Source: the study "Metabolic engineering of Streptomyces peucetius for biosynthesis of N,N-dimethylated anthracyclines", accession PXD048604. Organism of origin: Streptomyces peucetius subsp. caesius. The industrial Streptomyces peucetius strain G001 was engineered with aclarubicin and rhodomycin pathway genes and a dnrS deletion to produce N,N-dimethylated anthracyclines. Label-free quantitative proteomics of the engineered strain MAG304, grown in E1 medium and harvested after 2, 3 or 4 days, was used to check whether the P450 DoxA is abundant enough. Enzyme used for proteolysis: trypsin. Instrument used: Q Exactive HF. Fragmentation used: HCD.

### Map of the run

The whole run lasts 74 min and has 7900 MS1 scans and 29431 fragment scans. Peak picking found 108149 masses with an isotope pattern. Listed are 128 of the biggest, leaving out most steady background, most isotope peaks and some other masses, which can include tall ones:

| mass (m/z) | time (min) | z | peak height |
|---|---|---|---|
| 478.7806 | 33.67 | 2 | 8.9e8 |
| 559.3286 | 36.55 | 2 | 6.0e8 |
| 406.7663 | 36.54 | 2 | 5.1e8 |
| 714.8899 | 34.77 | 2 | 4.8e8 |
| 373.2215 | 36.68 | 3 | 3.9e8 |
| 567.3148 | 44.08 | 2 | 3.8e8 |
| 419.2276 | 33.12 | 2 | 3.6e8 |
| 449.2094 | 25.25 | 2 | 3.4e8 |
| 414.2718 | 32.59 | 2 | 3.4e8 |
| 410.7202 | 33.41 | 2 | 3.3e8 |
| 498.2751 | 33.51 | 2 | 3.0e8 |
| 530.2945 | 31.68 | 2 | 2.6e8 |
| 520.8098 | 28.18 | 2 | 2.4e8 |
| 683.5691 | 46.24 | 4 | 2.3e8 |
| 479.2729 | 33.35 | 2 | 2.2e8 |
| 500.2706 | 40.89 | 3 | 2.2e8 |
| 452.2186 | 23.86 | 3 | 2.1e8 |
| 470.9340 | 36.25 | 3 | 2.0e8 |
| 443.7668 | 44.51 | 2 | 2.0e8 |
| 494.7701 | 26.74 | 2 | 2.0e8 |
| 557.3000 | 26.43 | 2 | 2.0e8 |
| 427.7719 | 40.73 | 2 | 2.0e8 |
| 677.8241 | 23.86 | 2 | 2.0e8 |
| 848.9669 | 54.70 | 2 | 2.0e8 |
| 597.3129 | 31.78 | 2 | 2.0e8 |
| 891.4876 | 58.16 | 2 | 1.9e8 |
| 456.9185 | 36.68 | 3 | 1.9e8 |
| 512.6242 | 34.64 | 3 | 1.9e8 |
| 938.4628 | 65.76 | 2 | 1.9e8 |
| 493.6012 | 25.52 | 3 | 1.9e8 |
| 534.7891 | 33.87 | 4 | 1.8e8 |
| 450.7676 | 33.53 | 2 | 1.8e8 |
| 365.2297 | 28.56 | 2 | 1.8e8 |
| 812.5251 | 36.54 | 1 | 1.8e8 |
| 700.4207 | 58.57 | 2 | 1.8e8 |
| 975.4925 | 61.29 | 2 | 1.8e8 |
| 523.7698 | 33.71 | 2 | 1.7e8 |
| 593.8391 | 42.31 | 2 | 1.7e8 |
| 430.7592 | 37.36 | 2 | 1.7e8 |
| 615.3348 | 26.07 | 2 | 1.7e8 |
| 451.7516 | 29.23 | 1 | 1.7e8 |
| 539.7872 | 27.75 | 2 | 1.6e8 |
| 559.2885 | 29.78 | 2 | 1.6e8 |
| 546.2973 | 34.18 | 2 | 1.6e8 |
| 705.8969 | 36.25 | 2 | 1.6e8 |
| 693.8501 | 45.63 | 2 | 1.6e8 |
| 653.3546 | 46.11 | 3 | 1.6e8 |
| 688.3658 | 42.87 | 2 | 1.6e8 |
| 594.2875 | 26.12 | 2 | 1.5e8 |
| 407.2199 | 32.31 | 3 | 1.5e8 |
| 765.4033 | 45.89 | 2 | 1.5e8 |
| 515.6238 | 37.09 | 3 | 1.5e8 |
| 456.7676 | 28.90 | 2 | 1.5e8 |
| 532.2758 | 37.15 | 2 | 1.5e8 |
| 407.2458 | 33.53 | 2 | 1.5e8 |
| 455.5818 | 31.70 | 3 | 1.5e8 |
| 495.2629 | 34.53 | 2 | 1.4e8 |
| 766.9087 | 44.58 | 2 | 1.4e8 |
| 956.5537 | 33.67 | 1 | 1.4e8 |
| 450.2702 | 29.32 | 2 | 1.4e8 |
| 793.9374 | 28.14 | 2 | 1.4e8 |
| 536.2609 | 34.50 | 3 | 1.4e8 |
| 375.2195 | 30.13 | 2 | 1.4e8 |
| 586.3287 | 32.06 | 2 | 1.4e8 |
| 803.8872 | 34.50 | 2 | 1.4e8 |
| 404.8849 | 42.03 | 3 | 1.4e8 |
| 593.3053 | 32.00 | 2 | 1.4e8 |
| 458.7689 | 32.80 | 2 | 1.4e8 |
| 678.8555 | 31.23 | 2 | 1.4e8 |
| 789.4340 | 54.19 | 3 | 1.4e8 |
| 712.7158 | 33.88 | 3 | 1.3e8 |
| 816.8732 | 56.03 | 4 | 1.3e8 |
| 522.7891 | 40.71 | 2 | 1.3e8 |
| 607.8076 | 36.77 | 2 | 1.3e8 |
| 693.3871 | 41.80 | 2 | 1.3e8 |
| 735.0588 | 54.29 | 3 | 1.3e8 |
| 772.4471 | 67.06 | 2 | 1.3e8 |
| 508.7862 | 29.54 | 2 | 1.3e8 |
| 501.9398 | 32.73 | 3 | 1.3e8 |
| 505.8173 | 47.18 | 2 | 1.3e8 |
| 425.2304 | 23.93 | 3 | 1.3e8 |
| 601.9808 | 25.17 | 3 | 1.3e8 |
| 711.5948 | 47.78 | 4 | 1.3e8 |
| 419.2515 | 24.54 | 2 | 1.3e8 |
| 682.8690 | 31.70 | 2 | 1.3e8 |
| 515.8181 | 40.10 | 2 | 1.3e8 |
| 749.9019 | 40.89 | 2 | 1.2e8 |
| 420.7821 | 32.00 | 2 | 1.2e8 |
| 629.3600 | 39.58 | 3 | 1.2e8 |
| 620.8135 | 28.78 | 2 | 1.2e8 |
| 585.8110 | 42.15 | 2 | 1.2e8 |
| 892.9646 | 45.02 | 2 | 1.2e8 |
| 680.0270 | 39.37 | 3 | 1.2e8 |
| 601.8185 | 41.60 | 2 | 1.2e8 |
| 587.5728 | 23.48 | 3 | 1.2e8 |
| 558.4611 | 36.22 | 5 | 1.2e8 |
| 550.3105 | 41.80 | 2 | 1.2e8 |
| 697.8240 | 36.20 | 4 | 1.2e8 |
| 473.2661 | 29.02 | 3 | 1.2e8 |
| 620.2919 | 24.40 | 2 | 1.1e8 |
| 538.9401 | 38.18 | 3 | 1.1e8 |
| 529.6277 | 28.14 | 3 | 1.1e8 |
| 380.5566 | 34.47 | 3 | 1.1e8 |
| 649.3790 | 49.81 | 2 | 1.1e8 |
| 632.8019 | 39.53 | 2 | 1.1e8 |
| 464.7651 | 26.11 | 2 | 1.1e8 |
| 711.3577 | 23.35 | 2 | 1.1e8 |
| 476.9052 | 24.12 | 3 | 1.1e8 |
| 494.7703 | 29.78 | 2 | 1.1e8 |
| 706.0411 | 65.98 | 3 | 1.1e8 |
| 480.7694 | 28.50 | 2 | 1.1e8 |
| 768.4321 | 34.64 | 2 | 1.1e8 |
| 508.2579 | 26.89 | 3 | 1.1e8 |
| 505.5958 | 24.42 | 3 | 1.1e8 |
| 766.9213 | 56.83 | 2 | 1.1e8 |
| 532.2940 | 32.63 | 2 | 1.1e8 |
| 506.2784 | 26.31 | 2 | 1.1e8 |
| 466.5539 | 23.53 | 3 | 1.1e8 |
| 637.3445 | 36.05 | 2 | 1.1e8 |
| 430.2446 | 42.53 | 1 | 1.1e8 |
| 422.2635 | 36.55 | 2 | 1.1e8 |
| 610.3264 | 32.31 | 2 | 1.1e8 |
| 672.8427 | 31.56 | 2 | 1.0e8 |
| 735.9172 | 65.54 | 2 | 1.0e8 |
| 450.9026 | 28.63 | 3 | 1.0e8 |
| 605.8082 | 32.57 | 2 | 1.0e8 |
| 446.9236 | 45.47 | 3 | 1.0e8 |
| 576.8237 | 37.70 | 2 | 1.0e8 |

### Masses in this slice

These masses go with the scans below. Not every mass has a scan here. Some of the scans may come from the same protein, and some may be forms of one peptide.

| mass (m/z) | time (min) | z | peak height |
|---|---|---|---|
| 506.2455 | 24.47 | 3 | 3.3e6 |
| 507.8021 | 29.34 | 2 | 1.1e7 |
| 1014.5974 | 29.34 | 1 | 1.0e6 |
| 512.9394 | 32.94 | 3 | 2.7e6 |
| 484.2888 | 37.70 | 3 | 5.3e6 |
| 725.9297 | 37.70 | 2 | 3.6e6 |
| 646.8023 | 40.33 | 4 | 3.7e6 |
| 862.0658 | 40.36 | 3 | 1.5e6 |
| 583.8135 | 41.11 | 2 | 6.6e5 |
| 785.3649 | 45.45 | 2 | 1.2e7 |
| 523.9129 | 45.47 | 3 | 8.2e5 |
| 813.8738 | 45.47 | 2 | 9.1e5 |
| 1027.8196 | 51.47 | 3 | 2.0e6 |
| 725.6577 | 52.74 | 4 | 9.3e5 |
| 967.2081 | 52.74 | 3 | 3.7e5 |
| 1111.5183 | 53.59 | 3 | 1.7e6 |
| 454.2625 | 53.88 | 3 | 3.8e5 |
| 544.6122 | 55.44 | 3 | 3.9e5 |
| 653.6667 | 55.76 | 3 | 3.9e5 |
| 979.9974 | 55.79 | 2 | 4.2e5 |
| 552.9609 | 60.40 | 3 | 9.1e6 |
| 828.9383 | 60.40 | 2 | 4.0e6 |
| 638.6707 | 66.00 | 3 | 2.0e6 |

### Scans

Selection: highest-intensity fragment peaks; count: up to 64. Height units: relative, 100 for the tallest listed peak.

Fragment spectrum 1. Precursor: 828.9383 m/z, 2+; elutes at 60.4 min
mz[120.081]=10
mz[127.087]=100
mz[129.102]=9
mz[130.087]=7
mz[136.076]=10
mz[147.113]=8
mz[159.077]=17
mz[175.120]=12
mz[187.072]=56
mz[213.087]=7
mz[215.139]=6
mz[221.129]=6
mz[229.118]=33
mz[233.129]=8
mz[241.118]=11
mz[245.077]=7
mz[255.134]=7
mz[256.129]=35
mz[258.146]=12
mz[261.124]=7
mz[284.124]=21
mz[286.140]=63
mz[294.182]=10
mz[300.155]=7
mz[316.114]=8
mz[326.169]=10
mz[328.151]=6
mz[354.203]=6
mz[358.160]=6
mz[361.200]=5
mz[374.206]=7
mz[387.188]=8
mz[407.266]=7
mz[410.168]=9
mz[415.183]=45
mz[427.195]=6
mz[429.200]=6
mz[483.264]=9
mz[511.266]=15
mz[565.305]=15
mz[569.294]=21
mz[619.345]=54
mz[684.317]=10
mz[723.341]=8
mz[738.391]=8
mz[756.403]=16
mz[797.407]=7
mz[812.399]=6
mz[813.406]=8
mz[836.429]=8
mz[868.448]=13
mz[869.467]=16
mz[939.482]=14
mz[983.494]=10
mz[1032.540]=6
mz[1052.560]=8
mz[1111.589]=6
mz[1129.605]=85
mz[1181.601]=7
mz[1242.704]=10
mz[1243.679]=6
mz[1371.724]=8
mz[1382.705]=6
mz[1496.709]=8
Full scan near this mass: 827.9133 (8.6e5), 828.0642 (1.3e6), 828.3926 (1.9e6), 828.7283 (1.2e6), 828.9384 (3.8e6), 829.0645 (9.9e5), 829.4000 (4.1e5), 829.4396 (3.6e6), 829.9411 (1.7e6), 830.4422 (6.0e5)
Best match: DAVELPYLHPDLFK
Confidence: 99%
Peak assignments:
1129.605: y9
286.140: b3
187.072: b2
619.345: y5
415.183: b4
229.118: internal VE
159.077: a2
756.403: y6
511.266: internal PYLH
565.305: y9++
258.146: a3
294.182: y2
120.081: immonium F
136.076: immonium Y
326.169: internal PDL
129.102: y1-H2O
147.113: y1
387.188: a4
738.391: y6-H2O
233.129: internal PY-CO
1371.724: y11
213.087: internal PD
261.124: internal PY
130.087: y1-NH3
407.266: y3
300.155: internal AVE
374.206: internal LPY
1111.589: y9-H2O

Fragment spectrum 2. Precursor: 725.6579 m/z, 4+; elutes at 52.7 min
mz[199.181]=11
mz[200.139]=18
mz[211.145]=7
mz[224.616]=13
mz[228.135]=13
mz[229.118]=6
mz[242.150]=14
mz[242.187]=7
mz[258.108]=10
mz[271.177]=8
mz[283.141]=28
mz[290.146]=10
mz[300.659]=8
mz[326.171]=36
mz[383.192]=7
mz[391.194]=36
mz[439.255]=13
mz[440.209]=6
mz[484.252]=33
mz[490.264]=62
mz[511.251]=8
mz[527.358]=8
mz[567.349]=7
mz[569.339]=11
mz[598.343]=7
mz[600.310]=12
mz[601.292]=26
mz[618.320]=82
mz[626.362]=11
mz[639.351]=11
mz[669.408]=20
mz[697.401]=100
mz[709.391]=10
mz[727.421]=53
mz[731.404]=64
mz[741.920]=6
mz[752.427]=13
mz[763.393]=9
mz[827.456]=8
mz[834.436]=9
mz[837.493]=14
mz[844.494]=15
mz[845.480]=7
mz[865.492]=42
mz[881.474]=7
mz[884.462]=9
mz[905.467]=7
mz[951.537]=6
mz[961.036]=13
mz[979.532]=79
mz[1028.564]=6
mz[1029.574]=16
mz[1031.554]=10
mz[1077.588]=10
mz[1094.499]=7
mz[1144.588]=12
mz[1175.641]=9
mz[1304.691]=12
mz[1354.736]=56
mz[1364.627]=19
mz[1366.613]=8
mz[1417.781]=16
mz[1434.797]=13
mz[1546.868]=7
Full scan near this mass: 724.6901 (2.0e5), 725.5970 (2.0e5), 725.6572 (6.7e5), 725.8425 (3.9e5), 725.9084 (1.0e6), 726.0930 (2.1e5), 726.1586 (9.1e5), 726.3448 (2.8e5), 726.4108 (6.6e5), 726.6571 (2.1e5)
Best match: VLRAEGAPANPVELKPIDGGALLQVTDR
Confidence: 99%
Peak assignments:
697.401: b7
618.320: y5
979.532: b10
731.404: y6
490.264: y4
1354.736: y13
865.492: b9
391.194: y3
326.171: internal PVE
283.141: internal PAN
601.292: y5-NH3
669.408: a7
200.139: internal QV-CO
1417.781: b14
1029.574: y10
844.494: y7
242.150: internal LQ
837.493: a9
439.255: internal PVEL
228.135: internal QV
961.036: y18++
1144.588: y11
600.310: y5-H2O
1304.691: b13
569.339: b5
626.362: b6
709.391: b14++
258.108: internal AEG
290.146: y2
1175.641: b12
511.251: internal PIDGGA
827.456: y7-NH3
300.659: y5-H2O++
211.145: internal PI
242.187: internal LK
567.349: internal PVELK
383.192: internal PIDG
951.537: a10
1028.564: b21++
741.920: y14++
229.118: internal VE

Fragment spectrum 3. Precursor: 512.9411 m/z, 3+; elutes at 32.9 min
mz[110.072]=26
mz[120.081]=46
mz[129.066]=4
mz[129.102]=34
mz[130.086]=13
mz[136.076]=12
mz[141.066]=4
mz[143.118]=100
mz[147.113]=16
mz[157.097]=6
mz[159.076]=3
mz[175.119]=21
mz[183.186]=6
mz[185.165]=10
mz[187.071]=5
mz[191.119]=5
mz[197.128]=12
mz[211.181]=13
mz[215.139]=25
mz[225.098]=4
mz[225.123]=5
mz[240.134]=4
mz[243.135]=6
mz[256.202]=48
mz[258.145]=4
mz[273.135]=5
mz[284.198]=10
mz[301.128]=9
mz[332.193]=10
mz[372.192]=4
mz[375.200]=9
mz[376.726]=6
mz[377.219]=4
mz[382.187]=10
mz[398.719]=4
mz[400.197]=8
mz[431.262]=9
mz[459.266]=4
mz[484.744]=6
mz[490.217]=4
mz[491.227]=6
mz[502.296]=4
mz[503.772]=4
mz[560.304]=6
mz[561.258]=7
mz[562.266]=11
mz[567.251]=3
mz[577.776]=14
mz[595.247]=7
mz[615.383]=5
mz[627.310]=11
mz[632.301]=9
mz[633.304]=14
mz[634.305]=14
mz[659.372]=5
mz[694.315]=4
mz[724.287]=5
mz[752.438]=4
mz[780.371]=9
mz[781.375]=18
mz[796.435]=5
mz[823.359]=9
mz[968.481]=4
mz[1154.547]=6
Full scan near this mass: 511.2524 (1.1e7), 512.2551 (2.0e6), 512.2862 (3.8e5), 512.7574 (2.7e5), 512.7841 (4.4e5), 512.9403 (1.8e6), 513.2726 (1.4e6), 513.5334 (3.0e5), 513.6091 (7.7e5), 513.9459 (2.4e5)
Best match: no confident match

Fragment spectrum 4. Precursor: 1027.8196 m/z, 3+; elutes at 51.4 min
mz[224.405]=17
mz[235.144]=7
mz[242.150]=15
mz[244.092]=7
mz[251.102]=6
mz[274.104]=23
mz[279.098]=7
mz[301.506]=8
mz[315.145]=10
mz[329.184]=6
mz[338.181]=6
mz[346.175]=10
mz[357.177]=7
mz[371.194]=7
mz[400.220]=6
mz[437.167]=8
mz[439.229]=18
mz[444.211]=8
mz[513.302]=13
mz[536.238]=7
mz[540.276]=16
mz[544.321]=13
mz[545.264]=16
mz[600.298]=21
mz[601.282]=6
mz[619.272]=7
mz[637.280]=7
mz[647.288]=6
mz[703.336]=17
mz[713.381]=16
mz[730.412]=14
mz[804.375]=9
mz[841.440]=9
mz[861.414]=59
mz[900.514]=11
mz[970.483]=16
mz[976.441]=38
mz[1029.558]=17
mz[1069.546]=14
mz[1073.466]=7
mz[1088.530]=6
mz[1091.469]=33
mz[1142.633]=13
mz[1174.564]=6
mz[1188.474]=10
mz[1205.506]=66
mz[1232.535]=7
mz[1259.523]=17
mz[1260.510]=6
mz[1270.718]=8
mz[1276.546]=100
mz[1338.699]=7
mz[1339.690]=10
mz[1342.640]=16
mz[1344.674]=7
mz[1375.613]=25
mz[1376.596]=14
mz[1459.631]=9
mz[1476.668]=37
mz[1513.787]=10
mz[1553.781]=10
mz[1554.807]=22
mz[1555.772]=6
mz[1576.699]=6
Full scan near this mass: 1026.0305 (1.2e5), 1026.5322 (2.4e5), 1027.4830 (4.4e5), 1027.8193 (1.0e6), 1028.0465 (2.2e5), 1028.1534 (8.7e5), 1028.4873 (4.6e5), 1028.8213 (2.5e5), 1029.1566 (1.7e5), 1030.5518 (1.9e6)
Best match: AEKDGVIQEVSADYVTVANDDGTYTTYR via the M+1 peak
Confidence: 99%
Peak assignments:
1276.546: y11
1205.506: y10
861.414: y7
976.441: y8
1476.668: y13
1091.469: y9
1375.613: y12
274.104: internal SAD
600.298: b6
439.229: y3
1259.523: y11-NH3
703.336: y5
713.381: b7
540.276: y4
1342.640: b13
970.483: b9
242.150: internal IQ
1069.546: b10
1188.474: y10-NH3
841.440: b8
1459.631: y13-NH3
804.375: y6
444.211: b4
437.167: internal SADY
279.098: internal DY
1073.466: y9-H2O
371.194: internal IQE
357.177: internal QEV
338.181: y2
329.184: b3
251.102: internal DY-CO
400.220: internal KDGV

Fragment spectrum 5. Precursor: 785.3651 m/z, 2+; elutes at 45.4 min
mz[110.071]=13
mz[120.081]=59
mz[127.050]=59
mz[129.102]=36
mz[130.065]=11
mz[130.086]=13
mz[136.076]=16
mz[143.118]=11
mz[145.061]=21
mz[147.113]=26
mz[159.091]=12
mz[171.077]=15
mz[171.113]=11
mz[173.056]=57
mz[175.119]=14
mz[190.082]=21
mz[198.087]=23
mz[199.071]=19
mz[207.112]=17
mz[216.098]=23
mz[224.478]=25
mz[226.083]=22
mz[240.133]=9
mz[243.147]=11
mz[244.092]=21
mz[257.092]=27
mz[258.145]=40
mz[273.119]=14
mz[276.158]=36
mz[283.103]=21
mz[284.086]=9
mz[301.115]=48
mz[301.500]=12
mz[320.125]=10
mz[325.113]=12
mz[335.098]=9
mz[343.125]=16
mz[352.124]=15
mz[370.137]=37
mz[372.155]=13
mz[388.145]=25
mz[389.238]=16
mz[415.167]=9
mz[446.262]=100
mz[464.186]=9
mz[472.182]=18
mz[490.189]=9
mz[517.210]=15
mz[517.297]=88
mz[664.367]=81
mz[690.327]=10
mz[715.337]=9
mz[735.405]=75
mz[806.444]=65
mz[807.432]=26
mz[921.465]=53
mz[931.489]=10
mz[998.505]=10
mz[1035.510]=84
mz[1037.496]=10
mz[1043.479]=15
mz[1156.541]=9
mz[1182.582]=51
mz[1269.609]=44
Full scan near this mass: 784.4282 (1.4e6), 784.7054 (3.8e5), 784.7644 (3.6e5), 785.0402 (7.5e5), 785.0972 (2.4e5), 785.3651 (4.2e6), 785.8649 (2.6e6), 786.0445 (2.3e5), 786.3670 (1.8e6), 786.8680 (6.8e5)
Best match: GDQSFNDAAFAGLEK
Confidence: 99%
Peak assignments:
446.262: y4
517.297: y5
1035.510: y10
664.367: y6
735.405: y7
806.444: y8
120.081: immonium F
173.056: b2
921.465: y9
1182.582: y11
301.115: b3
1269.609: y12
258.145: y2-H2O
370.137: b4-H2O
276.158: y2
129.102: y1-H2O
147.113: y1
388.145: b4
216.098: internal QS
198.087: internal QS-H2O
283.103: b3-H2O
145.061: a2
244.092: internal DQ
389.238: y3
517.210: b5-H2O
273.119: a3
130.086: y1-NH3
143.118: internal GL-CO
171.113: internal GL
690.327: y13-H2O++
284.086: b3-NH3

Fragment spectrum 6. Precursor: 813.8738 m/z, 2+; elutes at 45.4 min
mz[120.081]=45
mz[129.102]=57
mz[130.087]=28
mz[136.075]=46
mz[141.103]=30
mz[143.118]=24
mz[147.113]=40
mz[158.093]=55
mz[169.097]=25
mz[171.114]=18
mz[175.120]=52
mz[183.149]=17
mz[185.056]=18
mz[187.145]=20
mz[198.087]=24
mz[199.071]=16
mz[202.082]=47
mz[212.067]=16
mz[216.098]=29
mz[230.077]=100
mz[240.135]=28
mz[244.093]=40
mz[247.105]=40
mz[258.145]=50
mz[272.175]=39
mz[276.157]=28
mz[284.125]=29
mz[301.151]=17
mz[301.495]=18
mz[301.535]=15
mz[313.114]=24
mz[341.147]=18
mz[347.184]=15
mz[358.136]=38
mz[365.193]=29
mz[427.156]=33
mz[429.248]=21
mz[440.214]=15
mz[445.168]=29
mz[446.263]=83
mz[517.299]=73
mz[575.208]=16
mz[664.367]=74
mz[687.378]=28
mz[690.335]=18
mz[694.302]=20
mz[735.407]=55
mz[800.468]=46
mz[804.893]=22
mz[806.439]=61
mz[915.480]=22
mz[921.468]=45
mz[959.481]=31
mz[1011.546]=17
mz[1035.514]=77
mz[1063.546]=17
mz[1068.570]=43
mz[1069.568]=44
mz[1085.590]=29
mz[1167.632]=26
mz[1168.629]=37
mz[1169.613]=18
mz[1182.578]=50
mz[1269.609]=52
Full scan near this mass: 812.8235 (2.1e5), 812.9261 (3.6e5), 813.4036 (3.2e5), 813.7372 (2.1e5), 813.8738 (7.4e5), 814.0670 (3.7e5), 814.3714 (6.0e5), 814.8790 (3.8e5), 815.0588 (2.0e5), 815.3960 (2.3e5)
Compared with scan 5, the neutral mass is about 57.02 Da heavier. Shared peaks include that scan's y5, y6, y7, y8, y9, y10, y11 and y12. Moved by the same mass: scan 5's b2 to 230.077, b3 to 358.136, b4 to 445.168.
Best match: [+57.0215]-GDQSFNDAAFAGLEK
Confidence: 65%
Alternative assignments: GD[+57.0215]QSFNDAAFAGLEK [5%]
Positional isomers that this scan does not fully resolve.
Peak assignments (first sequence):
230.077: b2
446.263: y4
1035.514: y10
664.367: y6
517.299: y5
806.439: y8
129.102: y1-H2O
735.407: y7
1269.609: y12
258.145: y2-H2O
1182.578: y11
202.082: a2
921.468: y9
120.081: immonium F
147.113: y1
244.093: internal DQ
358.136: b3
427.156: b4-H2O
445.168: b4
216.098: internal QS
130.087: y1-NH3
276.157: y2
198.087: internal QS-H2O
143.118: internal GL-CO
171.114: internal GL
690.335: y13-H2O++
212.067: b2-H2O
575.208: b5-NH3

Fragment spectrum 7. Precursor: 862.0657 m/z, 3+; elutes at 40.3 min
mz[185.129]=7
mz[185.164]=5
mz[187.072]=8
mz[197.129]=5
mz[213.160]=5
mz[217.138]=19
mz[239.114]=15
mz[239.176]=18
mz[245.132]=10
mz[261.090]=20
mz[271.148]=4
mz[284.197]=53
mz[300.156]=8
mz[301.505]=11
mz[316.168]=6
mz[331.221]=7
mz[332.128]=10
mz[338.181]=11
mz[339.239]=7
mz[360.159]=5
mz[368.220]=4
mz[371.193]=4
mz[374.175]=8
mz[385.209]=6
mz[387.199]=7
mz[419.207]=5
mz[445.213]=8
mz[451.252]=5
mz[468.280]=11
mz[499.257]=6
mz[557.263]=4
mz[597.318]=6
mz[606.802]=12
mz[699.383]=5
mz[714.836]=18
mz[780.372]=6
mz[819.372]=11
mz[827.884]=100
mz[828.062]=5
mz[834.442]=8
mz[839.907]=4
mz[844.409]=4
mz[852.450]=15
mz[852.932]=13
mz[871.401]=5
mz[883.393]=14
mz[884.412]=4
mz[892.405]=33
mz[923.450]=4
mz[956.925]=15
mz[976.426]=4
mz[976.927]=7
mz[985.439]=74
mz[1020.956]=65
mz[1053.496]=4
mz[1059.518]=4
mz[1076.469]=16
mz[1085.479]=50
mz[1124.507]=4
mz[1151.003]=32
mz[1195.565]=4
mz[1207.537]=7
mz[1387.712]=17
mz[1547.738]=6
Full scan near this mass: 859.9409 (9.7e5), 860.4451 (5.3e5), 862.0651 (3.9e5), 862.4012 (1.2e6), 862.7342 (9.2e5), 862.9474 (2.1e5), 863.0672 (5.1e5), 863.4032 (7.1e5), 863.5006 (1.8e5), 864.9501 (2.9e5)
Best match: VALMEAGEEPESEAAMAAAEEHRR
Confidence: 99%
Peak assignments:
827.884: y15++
985.439: y18++
1020.956: y19++
284.197: b3
1085.479: y20++
892.405: y16++
1151.003: y21++
261.090: internal ME
217.138: internal LM-CO
714.836: y13++
1076.469: y20-H2O++
956.925: y17++
883.393: y16-H2O++
606.802: y11++
468.280: y3
819.372: y15-NH3++
332.128: internal MEA
245.132: internal LM
445.213: internal ALME
187.072: internal GE
374.175: internal LME
976.927: y18-NH3++
331.221: y2
1207.537: y22++
185.129: internal AL
597.318: y4
316.168: internal ALM
780.372: y6-NH3
451.252: y3-NH3
1053.496: y9-NH3
976.426: y18-H2O++
1195.565: y11-NH3

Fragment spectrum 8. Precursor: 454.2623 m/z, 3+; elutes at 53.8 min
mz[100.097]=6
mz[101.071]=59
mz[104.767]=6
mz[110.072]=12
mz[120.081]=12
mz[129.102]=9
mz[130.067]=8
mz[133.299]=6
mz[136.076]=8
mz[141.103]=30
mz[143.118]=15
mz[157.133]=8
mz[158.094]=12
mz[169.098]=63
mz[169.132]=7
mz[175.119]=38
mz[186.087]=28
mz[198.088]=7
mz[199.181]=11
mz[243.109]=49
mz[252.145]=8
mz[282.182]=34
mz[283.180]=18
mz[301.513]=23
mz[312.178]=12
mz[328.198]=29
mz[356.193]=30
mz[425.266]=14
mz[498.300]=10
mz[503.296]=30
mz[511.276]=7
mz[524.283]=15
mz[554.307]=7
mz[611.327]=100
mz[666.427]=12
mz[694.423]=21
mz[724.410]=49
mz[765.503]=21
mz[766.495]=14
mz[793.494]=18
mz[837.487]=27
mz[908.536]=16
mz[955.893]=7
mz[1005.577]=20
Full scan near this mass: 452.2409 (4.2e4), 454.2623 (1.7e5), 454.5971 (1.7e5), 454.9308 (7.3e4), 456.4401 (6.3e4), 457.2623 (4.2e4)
Best match: unidentified

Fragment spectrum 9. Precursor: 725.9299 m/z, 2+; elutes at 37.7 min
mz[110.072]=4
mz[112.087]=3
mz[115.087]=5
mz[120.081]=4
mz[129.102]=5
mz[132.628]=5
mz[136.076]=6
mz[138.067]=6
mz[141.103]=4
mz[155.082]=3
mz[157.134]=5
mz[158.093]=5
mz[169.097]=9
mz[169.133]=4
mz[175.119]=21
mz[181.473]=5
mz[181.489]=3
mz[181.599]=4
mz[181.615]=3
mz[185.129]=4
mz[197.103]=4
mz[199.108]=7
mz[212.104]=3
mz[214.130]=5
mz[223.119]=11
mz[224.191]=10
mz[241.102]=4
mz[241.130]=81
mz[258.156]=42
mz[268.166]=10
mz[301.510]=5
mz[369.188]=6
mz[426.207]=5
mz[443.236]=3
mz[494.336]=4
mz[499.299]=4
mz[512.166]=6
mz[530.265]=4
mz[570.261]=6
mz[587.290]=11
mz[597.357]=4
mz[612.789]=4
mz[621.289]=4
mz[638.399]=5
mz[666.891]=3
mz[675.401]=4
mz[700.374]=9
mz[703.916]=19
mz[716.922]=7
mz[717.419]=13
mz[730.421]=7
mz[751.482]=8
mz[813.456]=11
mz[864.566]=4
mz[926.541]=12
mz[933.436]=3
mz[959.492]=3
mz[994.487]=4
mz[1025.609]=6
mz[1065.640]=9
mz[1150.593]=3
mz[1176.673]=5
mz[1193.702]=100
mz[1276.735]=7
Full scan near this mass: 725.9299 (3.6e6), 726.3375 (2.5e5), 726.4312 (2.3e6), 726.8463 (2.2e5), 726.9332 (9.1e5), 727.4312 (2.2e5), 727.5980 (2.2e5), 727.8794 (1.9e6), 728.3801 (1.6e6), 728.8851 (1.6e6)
Best match: TRPAVIILGSGPNR
Confidence: 99%
Peak assignments:
1193.702: y12
241.130: b2-NH3
258.156: b2
175.119: y1
717.419: p-NH3++
926.541: y9
587.290: y6
813.456: y8
268.166: internal PAV
700.374: y7
169.097: internal PA
1065.640: b11
751.482: b7
1276.735: b13
716.922: p-H2O++
369.188: y3-NH3
1025.609: y10
570.261: y6-NH3
158.093: y1-NH3
1176.673: y12-NH3
638.399: b6
426.207: y4-NH3
675.401: y13++
530.265: y5
864.566: b8
597.357: y12++
141.103: internal PA-CO
494.336: internal PAVII
443.236: y4
666.891: y13-NH3++
112.087: immonium R-NH3
212.104: internal PN
155.082: internal GP

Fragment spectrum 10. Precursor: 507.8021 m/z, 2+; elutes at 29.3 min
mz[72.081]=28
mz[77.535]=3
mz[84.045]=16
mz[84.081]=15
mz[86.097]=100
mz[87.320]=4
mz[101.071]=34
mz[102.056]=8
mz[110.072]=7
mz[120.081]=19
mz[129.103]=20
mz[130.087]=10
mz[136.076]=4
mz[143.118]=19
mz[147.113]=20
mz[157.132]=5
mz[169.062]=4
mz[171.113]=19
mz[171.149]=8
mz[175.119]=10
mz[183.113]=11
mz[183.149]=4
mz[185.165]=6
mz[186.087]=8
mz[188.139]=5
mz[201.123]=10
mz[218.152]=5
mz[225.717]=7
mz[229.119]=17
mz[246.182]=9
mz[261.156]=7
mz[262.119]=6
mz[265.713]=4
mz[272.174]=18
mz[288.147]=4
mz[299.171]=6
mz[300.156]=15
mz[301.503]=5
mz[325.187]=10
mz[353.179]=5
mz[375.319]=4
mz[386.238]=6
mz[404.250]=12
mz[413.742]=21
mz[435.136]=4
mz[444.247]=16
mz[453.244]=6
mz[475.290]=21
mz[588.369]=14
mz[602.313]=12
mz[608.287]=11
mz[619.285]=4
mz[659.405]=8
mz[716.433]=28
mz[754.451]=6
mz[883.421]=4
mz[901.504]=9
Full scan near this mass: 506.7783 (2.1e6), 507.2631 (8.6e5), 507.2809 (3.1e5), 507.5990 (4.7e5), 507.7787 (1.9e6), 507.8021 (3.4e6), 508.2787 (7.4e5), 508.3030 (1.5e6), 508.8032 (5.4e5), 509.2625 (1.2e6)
Best match: LGQGALAGTVK
Confidence: 99%
Peak assignments:
86.097: immonium L/I
101.071: immonium Q
72.081: immonium V
716.433: y8
475.290: y5
413.742: y9-H2O++
129.103: y1-H2O
147.113: y1
143.118: a2
171.113: b2
84.045: immonium Q-NH3
84.081: immonium K-NH3
588.369: y6
404.250: y4
183.113: internal TV-H2O
201.123: internal TV
130.087: y1-NH3
901.504: y10
246.182: y2
186.087: internal GQ
659.405: y7
299.171: b3
386.238: y4-H2O

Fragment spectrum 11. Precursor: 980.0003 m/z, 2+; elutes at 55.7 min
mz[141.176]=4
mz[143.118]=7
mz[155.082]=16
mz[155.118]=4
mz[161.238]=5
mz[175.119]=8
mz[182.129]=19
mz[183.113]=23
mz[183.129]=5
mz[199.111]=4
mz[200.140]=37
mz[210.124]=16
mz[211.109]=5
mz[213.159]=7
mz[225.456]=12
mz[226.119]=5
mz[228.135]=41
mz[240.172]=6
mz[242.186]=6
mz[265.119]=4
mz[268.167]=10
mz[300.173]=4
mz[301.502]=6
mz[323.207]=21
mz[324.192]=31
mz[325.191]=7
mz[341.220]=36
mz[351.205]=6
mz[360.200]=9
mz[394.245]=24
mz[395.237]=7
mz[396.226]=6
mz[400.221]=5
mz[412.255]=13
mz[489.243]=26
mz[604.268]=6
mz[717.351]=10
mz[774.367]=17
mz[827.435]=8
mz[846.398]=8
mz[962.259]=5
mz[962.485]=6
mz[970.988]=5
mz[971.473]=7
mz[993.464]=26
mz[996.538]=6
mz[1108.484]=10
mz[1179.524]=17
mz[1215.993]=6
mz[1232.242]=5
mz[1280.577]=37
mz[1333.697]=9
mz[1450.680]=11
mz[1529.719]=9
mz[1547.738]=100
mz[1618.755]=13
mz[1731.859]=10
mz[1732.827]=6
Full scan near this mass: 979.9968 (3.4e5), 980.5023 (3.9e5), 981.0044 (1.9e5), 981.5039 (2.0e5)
Best match: QVLAPGITADFELDENAR
Confidence: 99%
Peak assignments:
1547.738: y14
228.135: b2
1280.577: y11
200.140: a2
341.220: b3
324.192: b3-NH3
993.464: y8
489.243: y4
394.245: b4-H2O
323.207: b3-H2O
1179.524: y10
774.367: y14++
155.082: internal PG
210.124: b2-H2O
1618.755: y15
412.255: b4
1450.680: y13
717.351: y6
268.167: internal PGI
1108.484: y9
1731.859: y16
360.200: y3
1529.719: y14-H2O
175.119: y1
846.398: y7
213.159: internal VL
971.473: p-NH3++
604.268: y5
970.988: p-H2O++
211.109: b2-NH3
226.119: internal APG

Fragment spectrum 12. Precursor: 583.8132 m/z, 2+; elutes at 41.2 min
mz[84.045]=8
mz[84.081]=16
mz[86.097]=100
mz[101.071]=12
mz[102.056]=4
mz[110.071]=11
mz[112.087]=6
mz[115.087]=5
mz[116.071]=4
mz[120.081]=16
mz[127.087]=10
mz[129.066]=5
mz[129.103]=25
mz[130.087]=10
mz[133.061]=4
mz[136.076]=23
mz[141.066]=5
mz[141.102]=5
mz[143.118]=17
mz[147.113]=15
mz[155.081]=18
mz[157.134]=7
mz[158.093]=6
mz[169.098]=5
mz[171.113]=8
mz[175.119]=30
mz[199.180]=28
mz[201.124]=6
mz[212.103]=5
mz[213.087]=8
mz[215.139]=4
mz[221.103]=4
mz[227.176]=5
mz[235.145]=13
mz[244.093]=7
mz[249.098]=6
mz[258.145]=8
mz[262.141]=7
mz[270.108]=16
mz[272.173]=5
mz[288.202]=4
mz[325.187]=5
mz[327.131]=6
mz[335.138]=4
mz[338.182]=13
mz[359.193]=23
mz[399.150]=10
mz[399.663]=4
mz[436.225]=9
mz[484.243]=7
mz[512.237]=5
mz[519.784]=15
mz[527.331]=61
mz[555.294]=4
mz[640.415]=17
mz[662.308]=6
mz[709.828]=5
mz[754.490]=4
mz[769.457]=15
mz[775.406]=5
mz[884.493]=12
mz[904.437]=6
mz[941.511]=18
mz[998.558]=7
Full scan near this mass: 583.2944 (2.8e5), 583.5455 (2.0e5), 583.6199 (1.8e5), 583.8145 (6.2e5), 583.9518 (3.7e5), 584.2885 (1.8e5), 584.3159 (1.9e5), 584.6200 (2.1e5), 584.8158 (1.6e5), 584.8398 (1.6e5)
Best match: AGPGDELPAALR
Confidence: 99%
Peak assignments:
86.097: immonium L/I
527.331: y5
175.119: y1
941.511: y9
640.415: y6
270.108: internal PGD
769.457: y7
519.784: y10++
884.493: y8
101.071: a2
399.150: internal PGDE
84.045: immonium E-H2O
112.087: immonium R-NH3
327.131: internal GPGD
158.093: y1-NH3
129.066: b2
212.103: internal GPG
512.237: internal PGDEL
102.056: immonium E
288.202: y2

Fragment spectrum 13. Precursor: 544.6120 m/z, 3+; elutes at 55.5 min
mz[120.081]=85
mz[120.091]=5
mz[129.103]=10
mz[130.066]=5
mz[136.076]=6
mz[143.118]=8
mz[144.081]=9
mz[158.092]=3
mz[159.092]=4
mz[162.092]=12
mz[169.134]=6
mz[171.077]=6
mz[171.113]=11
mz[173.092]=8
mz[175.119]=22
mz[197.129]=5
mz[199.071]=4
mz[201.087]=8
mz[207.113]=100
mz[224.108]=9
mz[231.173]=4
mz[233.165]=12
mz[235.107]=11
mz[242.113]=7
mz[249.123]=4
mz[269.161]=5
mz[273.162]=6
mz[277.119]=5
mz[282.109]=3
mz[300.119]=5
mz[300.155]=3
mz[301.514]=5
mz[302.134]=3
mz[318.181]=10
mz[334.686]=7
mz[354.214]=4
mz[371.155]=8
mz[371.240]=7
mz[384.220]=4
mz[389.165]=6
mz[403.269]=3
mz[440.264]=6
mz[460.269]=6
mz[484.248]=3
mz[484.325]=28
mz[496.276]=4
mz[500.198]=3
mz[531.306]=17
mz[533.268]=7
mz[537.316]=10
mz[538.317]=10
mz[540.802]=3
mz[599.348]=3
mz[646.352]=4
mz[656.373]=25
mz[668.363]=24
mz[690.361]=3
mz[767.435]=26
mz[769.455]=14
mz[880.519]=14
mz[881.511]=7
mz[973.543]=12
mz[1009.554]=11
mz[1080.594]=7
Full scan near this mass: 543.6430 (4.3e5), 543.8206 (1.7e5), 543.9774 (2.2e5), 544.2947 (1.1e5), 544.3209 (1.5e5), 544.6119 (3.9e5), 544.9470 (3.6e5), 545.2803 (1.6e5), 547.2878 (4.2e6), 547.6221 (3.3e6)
Best match: SFESTAEIVHAWVR
Confidence: 99%
Peak assignments:
207.113: a2
120.081: immonium F
767.435: y6
668.363: y5
175.119: y1
531.306: y4
880.519: y7
235.107: b2
1009.554: y8
173.092: internal TA
201.087: internal AE
334.686: y5++
1080.594: y9
389.165: internal ESTA
460.269: y3
277.119: internal FE
384.220: y6++
496.276: y8-H2O++
159.092: immonium W
249.123: internal FE-CO
302.134: internal TAE
690.361: y12-H2O++
540.802: y9++
158.092: y1-NH3

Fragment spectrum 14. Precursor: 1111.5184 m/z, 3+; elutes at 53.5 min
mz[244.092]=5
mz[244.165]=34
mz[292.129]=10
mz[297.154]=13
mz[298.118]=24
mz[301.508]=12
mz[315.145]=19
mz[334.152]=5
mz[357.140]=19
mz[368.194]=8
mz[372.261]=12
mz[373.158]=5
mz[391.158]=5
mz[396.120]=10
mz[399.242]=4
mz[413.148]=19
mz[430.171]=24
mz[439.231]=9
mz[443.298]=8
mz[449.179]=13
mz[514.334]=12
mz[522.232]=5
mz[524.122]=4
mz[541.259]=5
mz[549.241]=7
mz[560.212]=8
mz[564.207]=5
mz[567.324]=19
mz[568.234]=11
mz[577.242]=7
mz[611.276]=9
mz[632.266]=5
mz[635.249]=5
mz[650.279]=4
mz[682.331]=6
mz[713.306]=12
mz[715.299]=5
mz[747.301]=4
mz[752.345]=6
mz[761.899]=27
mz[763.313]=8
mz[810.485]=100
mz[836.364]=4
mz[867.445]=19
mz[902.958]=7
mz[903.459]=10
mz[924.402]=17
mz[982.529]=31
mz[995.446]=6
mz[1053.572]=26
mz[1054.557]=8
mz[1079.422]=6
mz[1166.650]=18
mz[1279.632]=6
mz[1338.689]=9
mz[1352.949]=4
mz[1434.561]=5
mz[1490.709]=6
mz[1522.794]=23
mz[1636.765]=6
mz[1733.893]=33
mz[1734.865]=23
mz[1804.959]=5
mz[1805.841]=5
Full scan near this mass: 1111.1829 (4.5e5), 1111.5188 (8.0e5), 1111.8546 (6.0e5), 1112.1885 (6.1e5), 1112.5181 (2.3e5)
Best match: WQDFWDAEGTYQAPNPSGDLAGDPAQAAKPK via the M+1 peak
Confidence: 98%
Peak assignments:
810.485: y8
244.165: y2
1733.893: y18
982.529: y10
761.899: y16++
1053.572: y11
298.118: b2-NH3
430.171: b3
1522.794: y16
315.145: b2
357.140: internal PSGD
413.148: b3-NH3
567.324: internal PAQAAK
867.445: y18++
1166.650: y12
297.154: internal QAP
449.179: internal DFW
372.261: y3
514.334: y5
568.234: internal PNPSGD
292.129: internal YQ
903.459: y19++ isotope
1338.689: y14
439.231: internal PAQAA
763.313: b5
560.212: b4-NH3
368.194: internal PAQA
443.298: y4
902.958: y19++
577.242: b4
244.092: internal QD
391.158: internal QDF
541.259: internal PSGDLA
334.152: internal FW
564.207: internal DFWD

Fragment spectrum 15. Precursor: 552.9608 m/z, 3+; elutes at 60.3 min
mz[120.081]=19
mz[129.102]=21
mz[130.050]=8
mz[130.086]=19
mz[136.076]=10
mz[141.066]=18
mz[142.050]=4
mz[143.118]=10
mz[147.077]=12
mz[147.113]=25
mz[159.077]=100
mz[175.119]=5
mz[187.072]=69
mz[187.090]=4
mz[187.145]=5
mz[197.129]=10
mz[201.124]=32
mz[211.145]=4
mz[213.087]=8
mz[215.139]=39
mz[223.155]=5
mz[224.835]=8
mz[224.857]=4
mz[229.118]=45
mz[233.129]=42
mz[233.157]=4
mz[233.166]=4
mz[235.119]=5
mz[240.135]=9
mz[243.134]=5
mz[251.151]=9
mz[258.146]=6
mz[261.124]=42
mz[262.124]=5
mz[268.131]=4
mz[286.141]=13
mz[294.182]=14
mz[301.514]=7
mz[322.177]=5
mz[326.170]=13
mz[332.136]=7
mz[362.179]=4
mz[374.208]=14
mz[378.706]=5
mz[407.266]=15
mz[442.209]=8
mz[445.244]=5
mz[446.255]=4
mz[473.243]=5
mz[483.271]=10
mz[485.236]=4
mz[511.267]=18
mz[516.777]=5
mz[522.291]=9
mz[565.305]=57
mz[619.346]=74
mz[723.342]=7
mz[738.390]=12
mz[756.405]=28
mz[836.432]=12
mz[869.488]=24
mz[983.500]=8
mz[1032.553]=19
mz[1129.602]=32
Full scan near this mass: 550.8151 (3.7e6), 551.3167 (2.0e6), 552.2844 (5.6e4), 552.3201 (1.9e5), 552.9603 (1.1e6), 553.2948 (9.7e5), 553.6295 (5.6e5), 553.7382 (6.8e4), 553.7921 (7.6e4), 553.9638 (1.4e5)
The same neutral mass as scan 1, at another charge and at about the same time. Recurring here: scan 1's b3, y1, y2, y3, y5, y6, y9 and y9++.
Best match: DAVELPYLHPDLFK
Confidence: 99%
Peak assignments:
159.077: a2
619.346: y5
187.072: b2
565.305: y9++
229.118: internal VE
233.129: internal PY-CO
261.124: internal PY
215.139: internal EL-CO
201.124: internal VE-CO
1129.602: y9
756.405: y6
147.113: y1
869.488: y7
129.102: y1-H2O
130.086: y1-NH3
120.081: immonium F
1032.553: y8
511.267: internal PYLH
407.266: y3
294.182: y2
374.208: internal LPY
326.170: internal PDL
286.141: b3
738.390: y6-H2O
136.076: immonium Y
522.291: y4
251.151: internal LH
213.087: internal PD
723.342: internal PYLHPD
258.146: a3
378.706: y6++
473.243: internal PDLF
235.119: internal HP
243.134: internal EL
223.155: internal LH-CO
516.777: y8++
268.131: b3-H2O
211.145: internal LP

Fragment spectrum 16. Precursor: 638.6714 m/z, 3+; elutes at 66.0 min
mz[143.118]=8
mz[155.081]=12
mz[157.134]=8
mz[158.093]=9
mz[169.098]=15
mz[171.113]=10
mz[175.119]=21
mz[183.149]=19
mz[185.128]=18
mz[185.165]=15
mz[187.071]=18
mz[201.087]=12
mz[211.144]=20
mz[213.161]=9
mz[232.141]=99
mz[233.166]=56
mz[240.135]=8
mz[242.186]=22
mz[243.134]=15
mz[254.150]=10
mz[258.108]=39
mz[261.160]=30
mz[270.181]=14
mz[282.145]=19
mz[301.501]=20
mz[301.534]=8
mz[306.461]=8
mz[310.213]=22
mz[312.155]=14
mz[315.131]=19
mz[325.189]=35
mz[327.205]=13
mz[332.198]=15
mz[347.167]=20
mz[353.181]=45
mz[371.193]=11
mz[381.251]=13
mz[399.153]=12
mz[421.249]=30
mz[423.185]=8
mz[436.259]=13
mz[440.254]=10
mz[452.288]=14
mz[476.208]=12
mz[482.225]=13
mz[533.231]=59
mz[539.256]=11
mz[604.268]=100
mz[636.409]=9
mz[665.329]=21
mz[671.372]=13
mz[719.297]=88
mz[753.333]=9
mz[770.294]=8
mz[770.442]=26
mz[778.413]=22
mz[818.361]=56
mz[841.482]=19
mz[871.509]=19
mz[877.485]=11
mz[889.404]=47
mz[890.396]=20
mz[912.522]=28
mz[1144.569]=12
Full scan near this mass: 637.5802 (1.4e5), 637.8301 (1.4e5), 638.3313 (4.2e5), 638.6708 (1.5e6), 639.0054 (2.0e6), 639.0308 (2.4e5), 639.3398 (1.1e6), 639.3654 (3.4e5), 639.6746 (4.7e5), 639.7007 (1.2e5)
Best match: FLAEPLVAALAVDAGEDGR
Confidence: 99%
From: Pyridoxamine 5'-phosphate oxidase family protein (OGH68_02865, A0ABY6I0M8)
Peak assignments:
604.268: y6
232.141: y2
719.297: y7
533.231: y5
818.361: y8
233.166: a2
889.404: y9
258.108: internal AGE
261.160: b2
912.522: b9
770.442: b7
310.213: internal PLV
175.119: y1
347.167: y3
211.144: internal PL
183.149: internal PL-CO
841.482: b8
185.128: internal LA
187.071: internal DA
332.198: b3
185.165: internal LV-CO
452.288: internal PLVAA
327.205: internal AALA
671.372: b6
381.251: internal PLVA
476.208: y4
1144.569: y12
201.087: internal AE
171.113: internal VA
213.161: internal LV
158.093: y1-NH3
157.134: internal LA-CO
143.118: internal VA-CO

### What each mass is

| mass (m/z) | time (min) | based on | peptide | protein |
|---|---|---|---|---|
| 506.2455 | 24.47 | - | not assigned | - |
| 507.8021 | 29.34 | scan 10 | LGQGALAGTVK | - |
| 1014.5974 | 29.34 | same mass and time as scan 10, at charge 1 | LGQGALAGTVK | - |
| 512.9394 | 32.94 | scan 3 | not assigned | - |
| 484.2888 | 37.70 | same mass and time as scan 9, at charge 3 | TRPAVIILGSGPNR | - |
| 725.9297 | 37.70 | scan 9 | TRPAVIILGSGPNR | - |
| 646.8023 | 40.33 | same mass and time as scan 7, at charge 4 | VALMEAGEEPESEAAMAAAEEHRR | - |
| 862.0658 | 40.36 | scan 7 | VALMEAGEEPESEAAMAAAEEHRR | - |
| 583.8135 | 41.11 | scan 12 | AGPGDELPAALR | - |
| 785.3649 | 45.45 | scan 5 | GDQSFNDAAFAGLEK | - |
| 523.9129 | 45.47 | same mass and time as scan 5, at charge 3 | GDQSFNDAAFAGLEK | - |
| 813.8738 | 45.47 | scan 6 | [+57.0215]-GDQSFNDAAFAGLEK (uncertain) | - |
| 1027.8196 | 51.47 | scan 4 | AEKDGVIQEVSADYVTVANDDGTYTTYR via the M+1 peak | - |
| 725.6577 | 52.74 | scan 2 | VLRAEGAPANPVELKPIDGGALLQVTDR | - |
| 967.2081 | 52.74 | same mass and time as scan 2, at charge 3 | VLRAEGAPANPVELKPIDGGALLQVTDR | - |
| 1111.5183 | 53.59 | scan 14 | WQDFWDAEGTYQAPNPSGDLAGDPAQAAKPK via the M+1 peak | - |
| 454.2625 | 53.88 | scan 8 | not assigned | - |
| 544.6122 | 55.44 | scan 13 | SFESTAEIVHAWVR | - |
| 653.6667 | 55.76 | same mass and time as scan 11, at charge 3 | QVLAPGITADFELDENAR | - |
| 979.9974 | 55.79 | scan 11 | QVLAPGITADFELDENAR | - |
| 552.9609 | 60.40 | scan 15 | DAVELPYLHPDLFK | - |
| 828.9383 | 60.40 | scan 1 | DAVELPYLHPDLFK | - |
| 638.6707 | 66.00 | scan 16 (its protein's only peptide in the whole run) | FLAEPLVAALAVDAGEDGR | Pyridoxamine 5'-phosphate oxidase family protein (A0ABY6I0M8) (rests on one peptide) |